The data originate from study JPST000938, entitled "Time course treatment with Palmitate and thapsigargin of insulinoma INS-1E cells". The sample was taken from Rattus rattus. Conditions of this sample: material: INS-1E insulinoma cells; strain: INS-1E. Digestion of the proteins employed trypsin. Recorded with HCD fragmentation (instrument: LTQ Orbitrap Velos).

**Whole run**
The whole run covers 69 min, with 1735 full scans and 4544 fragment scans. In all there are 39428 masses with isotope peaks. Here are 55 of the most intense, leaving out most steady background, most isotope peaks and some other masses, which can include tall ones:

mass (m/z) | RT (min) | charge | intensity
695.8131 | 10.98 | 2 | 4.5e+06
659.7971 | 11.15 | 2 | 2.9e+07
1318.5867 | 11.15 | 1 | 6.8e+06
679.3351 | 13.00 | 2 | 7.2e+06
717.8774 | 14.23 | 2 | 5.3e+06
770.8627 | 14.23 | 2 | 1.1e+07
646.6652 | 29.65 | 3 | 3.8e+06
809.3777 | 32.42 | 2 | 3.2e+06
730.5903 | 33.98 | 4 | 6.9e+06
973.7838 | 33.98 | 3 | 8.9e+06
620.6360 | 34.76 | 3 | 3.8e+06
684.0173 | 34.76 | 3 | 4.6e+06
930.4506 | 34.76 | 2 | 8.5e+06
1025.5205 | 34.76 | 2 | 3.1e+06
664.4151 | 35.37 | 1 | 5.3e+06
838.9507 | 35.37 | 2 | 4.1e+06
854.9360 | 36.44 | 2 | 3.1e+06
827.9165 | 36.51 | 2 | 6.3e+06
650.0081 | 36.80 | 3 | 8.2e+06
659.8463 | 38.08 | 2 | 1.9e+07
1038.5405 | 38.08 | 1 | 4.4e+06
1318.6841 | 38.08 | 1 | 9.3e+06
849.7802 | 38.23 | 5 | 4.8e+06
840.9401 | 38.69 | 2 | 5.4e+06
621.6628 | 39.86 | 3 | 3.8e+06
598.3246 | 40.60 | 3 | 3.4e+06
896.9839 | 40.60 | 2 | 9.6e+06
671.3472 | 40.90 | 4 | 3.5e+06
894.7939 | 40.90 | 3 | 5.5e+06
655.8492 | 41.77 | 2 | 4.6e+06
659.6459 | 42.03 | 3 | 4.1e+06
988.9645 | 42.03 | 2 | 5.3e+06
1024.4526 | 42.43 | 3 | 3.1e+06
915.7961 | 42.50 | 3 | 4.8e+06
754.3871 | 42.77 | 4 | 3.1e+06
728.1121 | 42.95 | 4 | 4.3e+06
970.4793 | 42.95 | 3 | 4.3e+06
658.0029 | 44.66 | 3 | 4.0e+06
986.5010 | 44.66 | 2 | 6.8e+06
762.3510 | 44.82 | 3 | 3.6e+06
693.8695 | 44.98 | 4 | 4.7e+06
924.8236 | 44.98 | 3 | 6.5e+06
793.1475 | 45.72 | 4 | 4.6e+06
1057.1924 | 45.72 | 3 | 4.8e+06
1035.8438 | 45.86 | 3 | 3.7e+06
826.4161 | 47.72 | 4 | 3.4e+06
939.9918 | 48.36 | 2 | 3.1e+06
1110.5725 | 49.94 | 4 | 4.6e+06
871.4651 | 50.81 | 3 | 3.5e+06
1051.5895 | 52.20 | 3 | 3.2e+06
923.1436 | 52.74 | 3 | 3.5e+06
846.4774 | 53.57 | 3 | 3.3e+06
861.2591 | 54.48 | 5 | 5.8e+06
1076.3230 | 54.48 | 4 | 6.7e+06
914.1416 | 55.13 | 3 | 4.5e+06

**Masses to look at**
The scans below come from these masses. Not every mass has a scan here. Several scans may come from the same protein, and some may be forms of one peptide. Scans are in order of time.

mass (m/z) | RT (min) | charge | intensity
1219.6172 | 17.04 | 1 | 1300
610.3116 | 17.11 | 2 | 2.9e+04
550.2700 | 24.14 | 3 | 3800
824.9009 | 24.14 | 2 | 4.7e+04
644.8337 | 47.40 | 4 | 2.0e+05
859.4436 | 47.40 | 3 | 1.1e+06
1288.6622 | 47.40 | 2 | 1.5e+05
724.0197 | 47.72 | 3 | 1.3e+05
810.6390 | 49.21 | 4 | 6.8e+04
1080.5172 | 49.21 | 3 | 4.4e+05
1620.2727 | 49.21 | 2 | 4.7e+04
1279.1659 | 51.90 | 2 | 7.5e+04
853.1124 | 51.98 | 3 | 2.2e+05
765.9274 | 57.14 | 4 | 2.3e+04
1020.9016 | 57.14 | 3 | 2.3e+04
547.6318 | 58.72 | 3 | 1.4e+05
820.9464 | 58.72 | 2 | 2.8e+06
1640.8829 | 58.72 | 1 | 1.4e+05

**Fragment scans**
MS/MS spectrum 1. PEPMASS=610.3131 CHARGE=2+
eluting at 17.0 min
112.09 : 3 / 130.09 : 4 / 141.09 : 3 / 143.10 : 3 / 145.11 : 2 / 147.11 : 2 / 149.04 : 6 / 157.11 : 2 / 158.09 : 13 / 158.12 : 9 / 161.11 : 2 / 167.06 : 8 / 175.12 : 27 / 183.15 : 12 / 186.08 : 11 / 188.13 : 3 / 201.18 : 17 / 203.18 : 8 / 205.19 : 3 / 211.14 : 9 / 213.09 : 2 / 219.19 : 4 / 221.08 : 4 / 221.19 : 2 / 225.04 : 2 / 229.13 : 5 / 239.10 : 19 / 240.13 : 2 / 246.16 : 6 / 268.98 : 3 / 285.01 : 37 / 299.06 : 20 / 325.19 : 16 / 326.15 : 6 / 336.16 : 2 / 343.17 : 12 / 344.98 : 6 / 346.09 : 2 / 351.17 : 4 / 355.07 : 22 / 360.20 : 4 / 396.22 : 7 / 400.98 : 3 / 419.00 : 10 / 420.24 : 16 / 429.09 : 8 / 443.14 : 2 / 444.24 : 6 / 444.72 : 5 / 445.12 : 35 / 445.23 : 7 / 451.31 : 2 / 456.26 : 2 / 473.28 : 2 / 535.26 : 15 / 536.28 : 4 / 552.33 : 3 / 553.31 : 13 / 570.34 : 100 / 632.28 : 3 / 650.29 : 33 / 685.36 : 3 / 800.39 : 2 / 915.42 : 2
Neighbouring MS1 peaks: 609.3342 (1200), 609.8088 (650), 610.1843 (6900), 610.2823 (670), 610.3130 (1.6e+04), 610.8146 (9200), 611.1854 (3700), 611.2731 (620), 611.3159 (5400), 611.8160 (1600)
Putative peptide: (+304.21)-DDDPLNAR
Probability: 99%
From: Collagen alpha-2(VI) chain (Col6a2, A6JKC0, Rattus norvegicus)
Fragment annotation: 570.34 y5+, 650.29 b3+, 175.12 y1+, 420.24 b1+, 325.19 internal PLN, 535.26 b2+, 158.09 y1-NH3+, 553.31 y5-NH3+, 183.15 internal PL-CO, 211.14 internal PL, 396.22 internal PLNA, 246.16 y2+, 229.13 y2-NH3+, 360.20 y3+, 632.28 b3-H2O+, 685.36 y6+, 112.09 imm R-NH3, 800.39 y7+, 473.28 y4+, 213.09 internal DP, 456.26 y4-NH3+, 157.11 y1-H2O+

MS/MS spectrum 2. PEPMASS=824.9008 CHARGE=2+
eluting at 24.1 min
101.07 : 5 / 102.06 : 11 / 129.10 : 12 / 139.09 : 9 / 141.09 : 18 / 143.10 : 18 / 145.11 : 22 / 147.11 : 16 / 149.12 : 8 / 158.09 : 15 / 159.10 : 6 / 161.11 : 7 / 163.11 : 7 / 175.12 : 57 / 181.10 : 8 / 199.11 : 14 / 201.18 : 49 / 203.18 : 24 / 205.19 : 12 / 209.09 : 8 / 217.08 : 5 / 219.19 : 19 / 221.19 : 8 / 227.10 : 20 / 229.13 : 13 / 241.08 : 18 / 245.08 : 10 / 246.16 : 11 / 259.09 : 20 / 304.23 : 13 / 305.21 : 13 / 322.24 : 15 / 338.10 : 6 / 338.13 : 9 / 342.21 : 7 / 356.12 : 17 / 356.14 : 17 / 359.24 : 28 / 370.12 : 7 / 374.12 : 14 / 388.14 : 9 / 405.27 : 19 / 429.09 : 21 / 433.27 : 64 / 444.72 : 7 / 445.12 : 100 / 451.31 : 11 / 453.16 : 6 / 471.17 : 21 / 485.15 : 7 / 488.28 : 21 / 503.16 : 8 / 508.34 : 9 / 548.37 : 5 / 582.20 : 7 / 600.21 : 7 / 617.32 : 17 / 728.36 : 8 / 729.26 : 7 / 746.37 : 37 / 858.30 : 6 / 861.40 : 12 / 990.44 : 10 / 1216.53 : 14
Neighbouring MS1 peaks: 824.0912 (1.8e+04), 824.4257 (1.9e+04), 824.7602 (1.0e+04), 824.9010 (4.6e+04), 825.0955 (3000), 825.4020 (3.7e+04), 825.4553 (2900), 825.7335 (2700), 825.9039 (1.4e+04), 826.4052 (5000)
Putative peptide: (+304.21)-QPEEDEEELAR
Probability: 99%
From: AP-3 complex subunit delta-1 (Ap3d1, F7F0K5, Rattus norvegicus)
Fragment annotation: 433.27 b1+, 175.12 y1+, 746.37 y6+, 359.24 y3+, 488.28 y4+, 471.17 internal PEED, 405.27 a1+, 617.32 y5+, 158.09 y1-NH3+, 1216.53 y10+, 374.12 internal EED, 305.21 cleaved tag, 229.13 y2-NH3+, 861.40 y7+, 246.16 y2+, 102.06 imm E, 990.44 y8+, 388.14 internal EEE, 503.16 internal EEDE, 728.36 y6-H2O+, 370.12 internal EEE-H2O, 600.21 internal PEEDE, 729.26 internal PEEDEE, 342.21 y3-NH3+, 101.07 imm Q

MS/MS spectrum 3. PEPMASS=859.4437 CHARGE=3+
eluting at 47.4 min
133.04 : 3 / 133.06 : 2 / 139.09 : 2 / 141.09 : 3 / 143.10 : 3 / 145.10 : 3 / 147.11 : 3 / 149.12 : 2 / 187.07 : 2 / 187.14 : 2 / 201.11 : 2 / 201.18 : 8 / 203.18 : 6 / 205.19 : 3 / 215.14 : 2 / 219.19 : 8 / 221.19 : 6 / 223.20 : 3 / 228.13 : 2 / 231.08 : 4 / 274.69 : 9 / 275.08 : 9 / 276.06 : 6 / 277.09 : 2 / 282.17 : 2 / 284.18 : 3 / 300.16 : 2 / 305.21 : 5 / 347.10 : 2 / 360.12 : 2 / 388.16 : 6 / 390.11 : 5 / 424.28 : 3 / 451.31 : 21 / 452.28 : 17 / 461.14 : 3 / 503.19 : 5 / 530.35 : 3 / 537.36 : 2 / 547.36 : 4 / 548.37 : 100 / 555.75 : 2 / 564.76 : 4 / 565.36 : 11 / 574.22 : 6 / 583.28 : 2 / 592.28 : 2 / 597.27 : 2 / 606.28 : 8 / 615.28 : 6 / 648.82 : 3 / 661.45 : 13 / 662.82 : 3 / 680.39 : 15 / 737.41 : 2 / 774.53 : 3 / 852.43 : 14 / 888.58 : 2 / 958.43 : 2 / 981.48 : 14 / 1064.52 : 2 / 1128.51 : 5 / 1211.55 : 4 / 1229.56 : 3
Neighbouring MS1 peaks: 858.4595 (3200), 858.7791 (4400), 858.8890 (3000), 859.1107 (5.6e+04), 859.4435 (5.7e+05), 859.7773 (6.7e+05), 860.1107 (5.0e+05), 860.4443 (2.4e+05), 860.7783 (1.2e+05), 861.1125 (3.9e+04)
Putative peptide: (+304.21)-FLDGDEM(+15.99)TLADC(+57.02)NLLPK(+304.21)
Probability: 99%
From: Chloride intracellular channel protein 4 (Clic4, Q9Z0W7, Rattus norvegicus)
Fragment annotation: 548.37 y2+, 451.31 y1+, 452.28 b1+, 680.39 b3+, 852.43 b5+, 981.48 b6+, 661.45 y3+, 565.36 b2+, 274.69 y2++, 275.08 internal C(+57.02)N, 388.16 internal C(+57.02)NL, 276.06 internal DC(+57.02), 390.11 internal DC(+57.02)N, 305.21 cleaved tag, 503.19 internal DC(+57.02)NL, 1128.51 b7+, 1211.55 b8-H2O+, 530.35 y2-H2O+, 1229.56 b8+, 133.04 imm C(cam), 424.28 a1+, 774.53 y4+, 461.14 internal ADC(+57.02)N, 737.41 b4+, 347.10 internal ADC(+57.02), 187.14 internal TL-CO, 277.09 internal EM(+15.99), 228.13 internal NL, 1064.52 b7-CH4SO+, 300.16 internal LAD, 215.14 internal TL, 537.36 a2+, 187.07 internal AD, 888.58 y5+

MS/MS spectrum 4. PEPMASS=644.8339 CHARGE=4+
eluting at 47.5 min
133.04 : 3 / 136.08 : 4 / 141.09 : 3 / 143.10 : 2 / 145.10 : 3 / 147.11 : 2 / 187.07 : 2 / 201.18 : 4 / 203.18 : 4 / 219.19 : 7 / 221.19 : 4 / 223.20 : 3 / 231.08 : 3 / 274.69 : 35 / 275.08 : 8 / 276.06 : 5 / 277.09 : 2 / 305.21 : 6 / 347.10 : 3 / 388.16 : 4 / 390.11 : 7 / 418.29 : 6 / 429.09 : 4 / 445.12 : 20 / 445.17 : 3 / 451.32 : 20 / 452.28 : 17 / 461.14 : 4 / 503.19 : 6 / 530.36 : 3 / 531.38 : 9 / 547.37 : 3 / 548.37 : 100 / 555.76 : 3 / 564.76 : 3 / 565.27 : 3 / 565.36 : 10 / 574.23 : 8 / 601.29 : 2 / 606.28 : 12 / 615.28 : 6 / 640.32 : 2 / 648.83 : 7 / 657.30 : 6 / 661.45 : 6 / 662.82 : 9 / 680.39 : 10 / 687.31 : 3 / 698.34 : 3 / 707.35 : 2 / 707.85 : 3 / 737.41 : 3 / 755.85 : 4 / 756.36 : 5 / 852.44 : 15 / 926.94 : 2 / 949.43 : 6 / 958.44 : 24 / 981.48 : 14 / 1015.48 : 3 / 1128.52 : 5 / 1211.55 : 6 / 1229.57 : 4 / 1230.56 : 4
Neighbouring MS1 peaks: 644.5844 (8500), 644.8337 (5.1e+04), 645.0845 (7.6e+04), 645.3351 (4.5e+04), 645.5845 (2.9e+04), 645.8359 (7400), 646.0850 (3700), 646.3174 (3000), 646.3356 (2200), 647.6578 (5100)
Same neutral mass as scan 3, at another charge and at about the same time. Recurring here: that scan's b4+, b5+, b6+, b7+, y1+, y2+, y2++ and y3+.
Putative peptide: (+304.21)-FLDGDEM(+15.99)TLADC(+57.02)NLLPK(+304.21)
Probability: 99%
From: Chloride intracellular channel protein 4 (Clic4, Q9Z0W7, Rattus norvegicus)
Fragment annotation: 548.37 y2+, 274.69 y2++, 451.32 y1+, 452.28 b1+, 852.44 b5+, 981.48 b6+, 680.39 b3+, 565.36 b2+, 275.08 internal C(+57.02)N, 390.11 internal DC(+57.02)N, 661.45 y3+, 305.21 cleaved tag, 503.19 internal DC(+57.02)NL, 1211.55 b8-H2O+, 1128.52 b7+, 276.06 internal DC(+57.02), 461.14 internal ADC(+57.02)N, 388.16 internal C(+57.02)NL, 133.04 imm C(cam), 530.36 y2-H2O+, 347.10 internal ADC(+57.02), 737.41 b4+, 187.07 internal AD, 277.09 internal EM(+15.99)

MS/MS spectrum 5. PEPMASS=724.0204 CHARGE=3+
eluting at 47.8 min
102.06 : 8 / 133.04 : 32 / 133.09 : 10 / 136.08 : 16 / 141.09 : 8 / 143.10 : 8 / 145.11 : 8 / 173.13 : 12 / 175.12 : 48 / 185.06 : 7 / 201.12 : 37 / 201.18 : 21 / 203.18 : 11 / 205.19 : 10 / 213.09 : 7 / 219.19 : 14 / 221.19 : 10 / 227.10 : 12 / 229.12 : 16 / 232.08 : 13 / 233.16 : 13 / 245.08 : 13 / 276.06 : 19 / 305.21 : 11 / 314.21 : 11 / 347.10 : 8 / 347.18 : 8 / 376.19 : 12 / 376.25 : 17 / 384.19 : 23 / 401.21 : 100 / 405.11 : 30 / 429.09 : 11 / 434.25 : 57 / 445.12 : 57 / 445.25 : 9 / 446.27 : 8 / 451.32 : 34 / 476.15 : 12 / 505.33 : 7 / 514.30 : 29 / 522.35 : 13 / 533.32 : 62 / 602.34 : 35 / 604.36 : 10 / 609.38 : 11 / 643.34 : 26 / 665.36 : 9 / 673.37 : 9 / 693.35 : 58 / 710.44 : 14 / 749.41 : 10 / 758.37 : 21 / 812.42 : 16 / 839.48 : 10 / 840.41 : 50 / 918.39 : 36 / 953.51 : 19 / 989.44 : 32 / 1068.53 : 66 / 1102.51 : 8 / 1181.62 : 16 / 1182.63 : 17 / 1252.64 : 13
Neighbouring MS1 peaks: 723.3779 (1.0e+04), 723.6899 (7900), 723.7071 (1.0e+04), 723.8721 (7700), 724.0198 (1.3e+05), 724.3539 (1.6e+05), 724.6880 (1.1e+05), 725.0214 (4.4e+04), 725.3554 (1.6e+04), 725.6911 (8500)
Putative peptide: (+304.21)-EVC(+57.02)FIDIAC(+57.02)DEIPER
Probability: 99%
From: Phosphatidylinositol transfer protein, cytoplasmic 1 (Pitpnc1, A0A8I6A182, Rattus norvegicus)
Fragment annotation: 401.21 y3+, 1068.53 b6+, 533.32 b2+, 693.35 b3+, 434.25 b1+, 840.41 b4+, 175.12 y1+, 201.12 internal ID-CO, 918.39 y7+, 989.44 y8+, 133.04 imm C(cam), 405.11 internal C(+57.02)DE, 514.30 y4+, 643.34 y5+, 384.19 y3-NH3+, 758.37 y6+, 276.06 internal C(+57.02)D, 953.51 b5+, 1182.63 b7+ 13C, 229.12 internal ID, 1181.62 b7+, 812.42 a4+, 232.08 internal AC(+57.02), 1252.64 b8+, 245.08 internal DE, 476.15 internal AC(+57.02)DE, 227.10 internal PE, 376.19 internal FID, 305.21 cleaved tag, 665.36 a3+, 1102.51 y9+, 102.06 imm E, 347.10 internal AC(+57.02)D, 505.33 a2+

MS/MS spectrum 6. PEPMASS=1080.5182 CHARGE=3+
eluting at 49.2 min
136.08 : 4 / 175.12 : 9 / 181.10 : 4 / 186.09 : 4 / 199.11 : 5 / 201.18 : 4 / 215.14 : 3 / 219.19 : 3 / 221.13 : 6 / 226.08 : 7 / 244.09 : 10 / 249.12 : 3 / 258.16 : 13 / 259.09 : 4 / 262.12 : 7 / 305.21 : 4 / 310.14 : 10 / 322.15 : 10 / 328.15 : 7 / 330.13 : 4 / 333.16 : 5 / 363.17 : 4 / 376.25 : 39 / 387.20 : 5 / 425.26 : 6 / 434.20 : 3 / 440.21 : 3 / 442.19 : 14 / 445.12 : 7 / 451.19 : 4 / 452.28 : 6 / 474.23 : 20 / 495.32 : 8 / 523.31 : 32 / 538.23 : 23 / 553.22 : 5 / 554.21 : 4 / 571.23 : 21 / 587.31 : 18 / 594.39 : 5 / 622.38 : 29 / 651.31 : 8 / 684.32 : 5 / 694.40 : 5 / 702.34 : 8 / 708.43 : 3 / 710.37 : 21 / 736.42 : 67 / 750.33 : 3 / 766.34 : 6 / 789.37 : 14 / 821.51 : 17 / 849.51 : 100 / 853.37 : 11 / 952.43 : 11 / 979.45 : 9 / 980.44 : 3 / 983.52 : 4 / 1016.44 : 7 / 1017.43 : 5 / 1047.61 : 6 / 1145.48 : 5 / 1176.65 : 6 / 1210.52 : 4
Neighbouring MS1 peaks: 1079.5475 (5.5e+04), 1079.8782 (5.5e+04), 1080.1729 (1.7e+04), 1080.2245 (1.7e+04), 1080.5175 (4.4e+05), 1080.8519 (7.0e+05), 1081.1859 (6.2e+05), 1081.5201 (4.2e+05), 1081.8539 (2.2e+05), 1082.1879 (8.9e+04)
Putative peptide: (+304.21)-AFVNLPTENELTFNAEEYSDISEM(+15.99)R
Probability: 99%
From: Nck-associated protein 1 (Nckap1, P55161, Rattus norvegicus)
Fragment annotation: 849.51 b5+, 736.42 b4+, 376.25 b1+, 523.31 b2+, 622.38 b3+, 538.23 y4+, 571.23 internal PTENE, 474.23 y4-CH4SO+, 587.31 y5-CH4SO+, 821.51 a5+, 442.19 internal PTEN, 789.37 y7-CH4SO+, 258.16 y2-CH4SO+, 853.37 y7+, 952.43 y8-CH4SO+, 244.09 internal EN, 322.15 y2+, 310.14 internal PTE-H2O, 175.12 y1+, 495.32 a2+, 702.34 y6-CH4SO+, 651.31 y5+, 262.12 internal FN, 328.15 internal PTE, 1016.44 y8+, 226.08 internal EN-H2O, 1176.65 b8+, 766.34 y6+, 221.13 internal TF-CO, 1047.61 b7+, 387.20 y3-CH4SO+, 199.11 internal PT, 594.39 a3+, 333.16 internal FNA, 1145.48 y9+, 1017.43 y8+ 13C, 684.32 internal PTENEL, 1210.52 y10-CH4SO+, 330.13 internal AEE, 181.10 internal PT-H2O, 186.09 internal NA, 363.17 internal TFN, 451.19 y3+, 305.21 cleaved tag, 136.08 imm Y, 259.09 internal EE, 215.14 internal LT, 708.43 a4+, 249.12 internal TF, 434.20 internal TFNA

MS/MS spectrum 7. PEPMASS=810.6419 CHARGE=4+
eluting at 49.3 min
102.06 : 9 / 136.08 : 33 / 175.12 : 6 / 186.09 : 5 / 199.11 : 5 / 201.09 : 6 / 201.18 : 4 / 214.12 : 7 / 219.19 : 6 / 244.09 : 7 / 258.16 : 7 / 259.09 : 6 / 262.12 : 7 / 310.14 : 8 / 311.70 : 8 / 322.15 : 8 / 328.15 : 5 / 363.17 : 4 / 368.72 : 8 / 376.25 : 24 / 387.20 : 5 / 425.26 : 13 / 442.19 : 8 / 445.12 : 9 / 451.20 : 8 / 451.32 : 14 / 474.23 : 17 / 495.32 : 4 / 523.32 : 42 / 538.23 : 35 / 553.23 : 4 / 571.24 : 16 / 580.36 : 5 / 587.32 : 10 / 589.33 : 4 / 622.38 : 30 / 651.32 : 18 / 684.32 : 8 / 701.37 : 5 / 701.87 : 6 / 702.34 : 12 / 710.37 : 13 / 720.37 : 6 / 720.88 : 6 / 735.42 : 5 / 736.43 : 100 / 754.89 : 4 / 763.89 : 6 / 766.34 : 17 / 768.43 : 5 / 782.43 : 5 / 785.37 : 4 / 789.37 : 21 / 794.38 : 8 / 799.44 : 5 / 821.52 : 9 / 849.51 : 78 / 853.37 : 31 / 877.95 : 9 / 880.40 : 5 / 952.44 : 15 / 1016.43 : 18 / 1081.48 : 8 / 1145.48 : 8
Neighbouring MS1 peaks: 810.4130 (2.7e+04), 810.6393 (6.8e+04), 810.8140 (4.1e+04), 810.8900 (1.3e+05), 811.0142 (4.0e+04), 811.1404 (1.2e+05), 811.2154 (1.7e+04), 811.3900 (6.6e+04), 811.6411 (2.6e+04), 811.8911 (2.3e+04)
Same neutral mass as scan 6, at another charge and at about the same time. The peaks in common include scan 6's y2+, y3+, y4+, y5+, y6+, y7+, y8+ and y9+.
Putative peptide: (+304.21)-AFVNLPTENELTFNAEEYSDISEM(+15.99)R
Probability: 99%
From: Nck-associated protein 1 (Nckap1, P55161, Rattus norvegicus)
Fragment annotation: 736.43 b4+, 849.51 b5+, 523.32 b2+, 538.23 y4+, 136.08 imm Y, 853.37 y7+, 622.38 b3+, 376.25 b1+, 789.37 y7-CH4SO+, 651.32 y5+, 1016.43 y8+, 766.34 y6+, 474.23 y4-CH4SO+, 571.24 internal PTENE, 952.44 y8-CH4SO+, 702.34 y6-CH4SO+, 587.32 y5-CH4SO+, 821.52 a5+, 102.06 imm E, 1145.48 y9+, 1081.48 y9-CH4SO+, 451.20 y3+, 322.15 y2+, 310.14 internal PTE-H2O, 442.19 internal PTEN, 684.32 internal PTENEL, 262.12 internal FN, 214.12 internal VN, 258.16 y2-CH4SO+, 244.09 internal EN, 175.12 y1+, 201.09 internal AE, 259.09 internal EE, 328.15 internal PTE, 199.11 internal PT, 186.09 internal NA, 387.20 y3-CH4SO+, 363.17 internal TFN, 495.32 a2+

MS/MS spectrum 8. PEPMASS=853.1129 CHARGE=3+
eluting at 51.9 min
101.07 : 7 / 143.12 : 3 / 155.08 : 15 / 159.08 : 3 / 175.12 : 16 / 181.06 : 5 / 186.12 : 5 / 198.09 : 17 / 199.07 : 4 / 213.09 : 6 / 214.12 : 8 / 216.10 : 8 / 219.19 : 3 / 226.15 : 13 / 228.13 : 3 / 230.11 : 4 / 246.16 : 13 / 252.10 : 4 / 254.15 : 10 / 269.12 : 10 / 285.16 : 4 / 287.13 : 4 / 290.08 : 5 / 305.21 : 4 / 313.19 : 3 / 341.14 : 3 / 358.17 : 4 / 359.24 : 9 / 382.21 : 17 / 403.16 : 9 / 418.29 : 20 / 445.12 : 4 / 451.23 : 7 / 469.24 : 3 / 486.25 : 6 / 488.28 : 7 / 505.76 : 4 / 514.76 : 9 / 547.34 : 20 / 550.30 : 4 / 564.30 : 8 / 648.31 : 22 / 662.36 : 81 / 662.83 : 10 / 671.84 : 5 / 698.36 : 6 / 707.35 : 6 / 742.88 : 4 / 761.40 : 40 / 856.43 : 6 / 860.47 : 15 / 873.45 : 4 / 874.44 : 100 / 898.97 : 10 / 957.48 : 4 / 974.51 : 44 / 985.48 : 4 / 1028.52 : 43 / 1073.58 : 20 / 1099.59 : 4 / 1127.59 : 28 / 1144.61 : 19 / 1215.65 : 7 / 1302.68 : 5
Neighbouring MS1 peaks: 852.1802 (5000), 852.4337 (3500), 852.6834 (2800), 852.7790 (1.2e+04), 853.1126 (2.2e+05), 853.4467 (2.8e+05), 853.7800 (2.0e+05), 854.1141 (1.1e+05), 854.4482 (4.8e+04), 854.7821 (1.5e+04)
Putative peptide: (+304.21)-LEDPDPGVQSAAVNVIC(+57.02)ELAR
Probability: 99%
From: AP-3 complex subunit delta-1 (Ap3d1, F7F0K5, Rattus norvegicus)
Fragment annotation: 874.44 b5+, 662.36 b3+, 974.51 y8+, 1028.52 b7+, 761.40 y6+, 1127.59 b8+, 648.31 y5+, 418.29 b1+, 1073.58 y9+, 547.34 b2+, 1144.61 y10+, 198.09 internal QS-H2O, 382.21 internal PGVQ, 175.12 y1+, 155.08 internal PG, 860.47 y7+, 246.16 y2+, 269.12 internal QSA-H2O, 254.15 internal PGV, 403.16 internal IC(+57.02)E, 359.24 y3+, 564.30 y10-NH3++, 216.10 internal QS, 214.12 internal VN, 101.07 imm Q, 488.28 y4+, 1215.65 y11+, 213.09 internal DP, 856.43 b5-H2O+, 290.08 internal C(+57.02)E, 186.12 internal VN-CO, 1302.68 y12+, 957.48 y8-NH3+, 1099.59 a8+, 230.11 internal SAA, 285.16 internal GVQ, 305.21 cleaved tag, 358.17 internal QSAA, 287.13 internal QSA, 228.13 internal VQ, 469.24 internal PGVQS, 159.08 internal SA, 313.19 internal VNV

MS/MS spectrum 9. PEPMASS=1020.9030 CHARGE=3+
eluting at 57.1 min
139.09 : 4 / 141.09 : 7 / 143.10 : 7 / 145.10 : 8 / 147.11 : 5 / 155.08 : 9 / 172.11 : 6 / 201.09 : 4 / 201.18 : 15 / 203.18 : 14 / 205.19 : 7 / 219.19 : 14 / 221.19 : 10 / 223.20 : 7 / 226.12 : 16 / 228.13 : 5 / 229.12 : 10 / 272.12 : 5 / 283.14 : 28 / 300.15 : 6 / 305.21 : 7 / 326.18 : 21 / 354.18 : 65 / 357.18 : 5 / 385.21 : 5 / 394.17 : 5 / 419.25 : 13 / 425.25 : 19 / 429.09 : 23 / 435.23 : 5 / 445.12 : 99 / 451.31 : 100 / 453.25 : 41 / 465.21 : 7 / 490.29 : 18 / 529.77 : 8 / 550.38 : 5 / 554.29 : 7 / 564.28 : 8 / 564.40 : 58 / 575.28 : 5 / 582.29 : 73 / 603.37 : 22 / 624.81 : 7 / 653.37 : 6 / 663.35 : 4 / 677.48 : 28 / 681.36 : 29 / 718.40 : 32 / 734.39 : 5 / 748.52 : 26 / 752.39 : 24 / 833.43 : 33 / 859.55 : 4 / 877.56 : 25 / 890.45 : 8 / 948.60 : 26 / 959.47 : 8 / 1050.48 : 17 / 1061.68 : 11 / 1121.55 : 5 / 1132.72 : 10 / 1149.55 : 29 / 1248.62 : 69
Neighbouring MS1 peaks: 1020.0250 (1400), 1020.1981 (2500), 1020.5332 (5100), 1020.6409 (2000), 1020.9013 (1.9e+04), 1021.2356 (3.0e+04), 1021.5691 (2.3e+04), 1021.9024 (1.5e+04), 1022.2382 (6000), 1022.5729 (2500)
Putative peptide: (+304.21)-NAIDDGC(+57.02)VVPGAGAVEVALAEALIK(+304.21)
Probability: 99%
From: T-complex protein 1 subunit zeta (Cct6a, F7ELS2, Rattus norvegicus)
Fragment annotation: 451.31 y1+, 1248.62 b9+, 354.18 internal PGAGA, 564.40 y2+, 453.25 internal PGAGAV, 833.43 b5+, 718.40 b4+, 1149.55 b8+, 677.48 y3+, 283.14 internal PGAG, 948.60 y6+, 748.52 y4+, 877.56 y5+, 603.37 b3+, 490.29 b2+, 1050.48 b7+, 226.12 internal PGA, 419.25 b1+, 1061.68 y7+, 1132.72 y8+, 229.12 internal ID, 155.08 internal PG, 890.45 b6+, 305.21 cleaved tag, 300.15 internal AID, 385.21 internal ALAE, 272.12 internal AEA, 228.13 internal GAV, 1121.55 a8+, 357.18 internal GAVE, 859.55 y5-H2O+, 201.09 internal AE

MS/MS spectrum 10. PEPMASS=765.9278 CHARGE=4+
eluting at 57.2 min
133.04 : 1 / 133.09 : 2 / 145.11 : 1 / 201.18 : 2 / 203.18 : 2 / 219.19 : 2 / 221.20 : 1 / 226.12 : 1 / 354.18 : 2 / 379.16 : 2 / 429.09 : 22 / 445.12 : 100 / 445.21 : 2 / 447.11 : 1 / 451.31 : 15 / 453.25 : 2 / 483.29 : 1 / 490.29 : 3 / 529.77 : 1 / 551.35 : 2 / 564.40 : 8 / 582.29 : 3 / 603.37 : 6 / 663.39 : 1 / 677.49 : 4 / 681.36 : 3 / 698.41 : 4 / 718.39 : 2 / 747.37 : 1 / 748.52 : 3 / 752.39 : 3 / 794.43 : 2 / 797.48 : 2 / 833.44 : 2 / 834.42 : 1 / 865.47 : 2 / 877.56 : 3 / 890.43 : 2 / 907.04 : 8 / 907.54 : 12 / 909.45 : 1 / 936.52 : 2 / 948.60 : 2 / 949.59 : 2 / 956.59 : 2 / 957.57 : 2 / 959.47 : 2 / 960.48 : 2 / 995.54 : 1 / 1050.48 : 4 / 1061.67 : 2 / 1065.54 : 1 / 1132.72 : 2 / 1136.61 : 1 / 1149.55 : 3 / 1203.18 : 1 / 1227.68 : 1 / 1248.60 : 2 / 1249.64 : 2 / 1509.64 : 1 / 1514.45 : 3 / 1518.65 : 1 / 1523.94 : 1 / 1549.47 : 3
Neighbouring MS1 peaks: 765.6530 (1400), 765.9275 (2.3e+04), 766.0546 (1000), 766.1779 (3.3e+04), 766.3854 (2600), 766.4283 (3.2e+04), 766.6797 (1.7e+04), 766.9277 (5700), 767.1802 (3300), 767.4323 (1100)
The same neutral mass as scan 9, in a different charge state and at about the same time. Shared peaks include scan 9's y1+, y2+, y3+, y4+, y5+, y6+, y7+ and y8+.
Putative peptide: (+304.21)-NAIDDGC(+57.02)VVPGAGAVEVALAEALIK(+304.21)
Probability: 99%
From: T-complex protein 1 subunit zeta (Cct6a, F7ELS2, Rattus norvegicus)
Fragment annotation: 451.31 y1+, 907.54 y16++ 13C, 564.40 y2+, 907.04 y16++, 603.37 b3+, 677.49 y3+, 1050.48 b7+, 877.56 y5+, 1149.55 b8+, 748.52 y4+, 490.29 b2+, 718.39 b4+, 948.60 y6+, 1061.67 y7+, 1248.60 b9+, 354.18 internal PGAGA, 1132.72 y8+, 453.25 internal PGAGAV, 833.44 b5+, 890.43 b6+, 949.59 y6+ 13C, 956.59 y17++, 133.04 imm C(cam), 226.12 internal PGA

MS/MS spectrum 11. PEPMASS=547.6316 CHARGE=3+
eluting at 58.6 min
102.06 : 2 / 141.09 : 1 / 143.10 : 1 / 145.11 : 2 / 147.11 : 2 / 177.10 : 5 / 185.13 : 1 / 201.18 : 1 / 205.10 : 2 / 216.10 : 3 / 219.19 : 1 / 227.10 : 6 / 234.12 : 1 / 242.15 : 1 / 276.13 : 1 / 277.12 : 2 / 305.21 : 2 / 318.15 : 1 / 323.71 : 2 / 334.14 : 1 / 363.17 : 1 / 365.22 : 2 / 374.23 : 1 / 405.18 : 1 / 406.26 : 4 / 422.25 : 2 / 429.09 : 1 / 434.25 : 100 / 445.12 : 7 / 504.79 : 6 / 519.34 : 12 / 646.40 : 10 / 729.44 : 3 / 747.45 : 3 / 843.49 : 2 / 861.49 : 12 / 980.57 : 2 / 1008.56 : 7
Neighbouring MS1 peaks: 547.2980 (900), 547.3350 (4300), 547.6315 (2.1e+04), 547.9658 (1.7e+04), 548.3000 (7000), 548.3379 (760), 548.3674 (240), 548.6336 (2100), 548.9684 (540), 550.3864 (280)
Putative peptide: (+304.21)-EIVTNFLAGFEP
Probability: 90%
From: ATP synthase F(1) complex subunit alpha, mitochondrial (Atp5f1a, P15999, Rattus norvegicus)
Fragment annotation: 434.25 b1+, 861.49 b5+, 519.34 a2+, 646.40 b3+, 1008.56 b6+, 227.10 y2-H2O+, 177.10 internal GF-CO, 406.26 a1+, 729.44 b4-H2O+, 216.10 internal TN, 747.45 b4+, 277.12 internal FE, 102.06 imm E, 843.49 b5-H2O+, 205.10 internal GF, 980.57 a6+, 305.21 cleaved tag, 276.13 internal AGF, 363.17 internal TNF, 242.15 internal LAG, 185.13 internal LA, 334.14 internal GFE, 405.18 internal AGFE

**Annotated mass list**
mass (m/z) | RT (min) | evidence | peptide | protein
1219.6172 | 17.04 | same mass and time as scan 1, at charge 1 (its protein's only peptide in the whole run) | (+304.21)-DDDPLNAR | Col6a2 (rests on one peptide)
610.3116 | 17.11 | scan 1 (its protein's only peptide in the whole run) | (+304.21)-DDDPLNAR | Col6a2 (rests on one peptide)
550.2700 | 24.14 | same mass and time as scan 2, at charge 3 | (+304.21)-QPEEDEEELAR | Ap3d1
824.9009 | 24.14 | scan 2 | (+304.21)-QPEEDEEELAR | Ap3d1
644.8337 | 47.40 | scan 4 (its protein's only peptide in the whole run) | (+304.21)-FLDGDEM(+15.99)TLADC(+57.02)NLLPK(+304.21) | Clic4 (rests on one peptide)
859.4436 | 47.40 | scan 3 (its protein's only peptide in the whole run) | (+304.21)-FLDGDEM(+15.99)TLADC(+57.02)NLLPK(+304.21) | Clic4 (rests on one peptide)
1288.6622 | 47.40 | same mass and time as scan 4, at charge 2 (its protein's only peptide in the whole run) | (+304.21)-FLDGDEM(+15.99)TLADC(+57.02)NLLPK(+304.21) | Clic4 (rests on one peptide)
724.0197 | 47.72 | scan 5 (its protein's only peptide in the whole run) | (+304.21)-EVC(+57.02)FIDIAC(+57.02)DEIPER | Pitpnc1 (rests on one peptide)
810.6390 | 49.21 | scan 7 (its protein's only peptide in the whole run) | (+304.21)-AFVNLPTENELTFNAEEYSDISEM(+15.99)R | Nckap1 (rests on one peptide)
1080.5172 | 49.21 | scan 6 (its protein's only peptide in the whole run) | (+304.21)-AFVNLPTENELTFNAEEYSDISEM(+15.99)R | Nckap1 (rests on one peptide)
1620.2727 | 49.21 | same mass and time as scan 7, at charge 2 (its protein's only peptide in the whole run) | (+304.21)-AFVNLPTENELTFNAEEYSDISEM(+15.99)R | Nckap1 (rests on one peptide)
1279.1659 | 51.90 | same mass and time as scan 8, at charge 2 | (+304.21)-LEDPDPGVQSAAVNVIC(+57.02)ELAR | Ap3d1
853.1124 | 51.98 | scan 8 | (+304.21)-LEDPDPGVQSAAVNVIC(+57.02)ELAR | Ap3d1
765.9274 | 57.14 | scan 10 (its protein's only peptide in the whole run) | (+304.21)-NAIDDGC(+57.02)VVPGAGAVEVALAEALIK(+304.21) | Cct6a (rests on one peptide)
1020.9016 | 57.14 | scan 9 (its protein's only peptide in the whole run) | (+304.21)-NAIDDGC(+57.02)VVPGAGAVEVALAEALIK(+304.21) | Cct6a (rests on one peptide)
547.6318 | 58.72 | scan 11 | (+304.21)-EIVTNFLAGFEP | Atp5f1a
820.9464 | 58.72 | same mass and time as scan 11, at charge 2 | (+304.21)-EIVTNFLAGFEP | Atp5f1a
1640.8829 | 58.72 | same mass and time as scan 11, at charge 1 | (+304.21)-EIVTNFLAGFEP | Atp5f1a

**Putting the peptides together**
- Scans 2 and 8: 2 peptides of AP-3 complex subunit delta-1 (Ap3d1, F7F0K5, Rattus norvegicus). These scans cover residues 192-212 and 657-667 of its 1204 residues.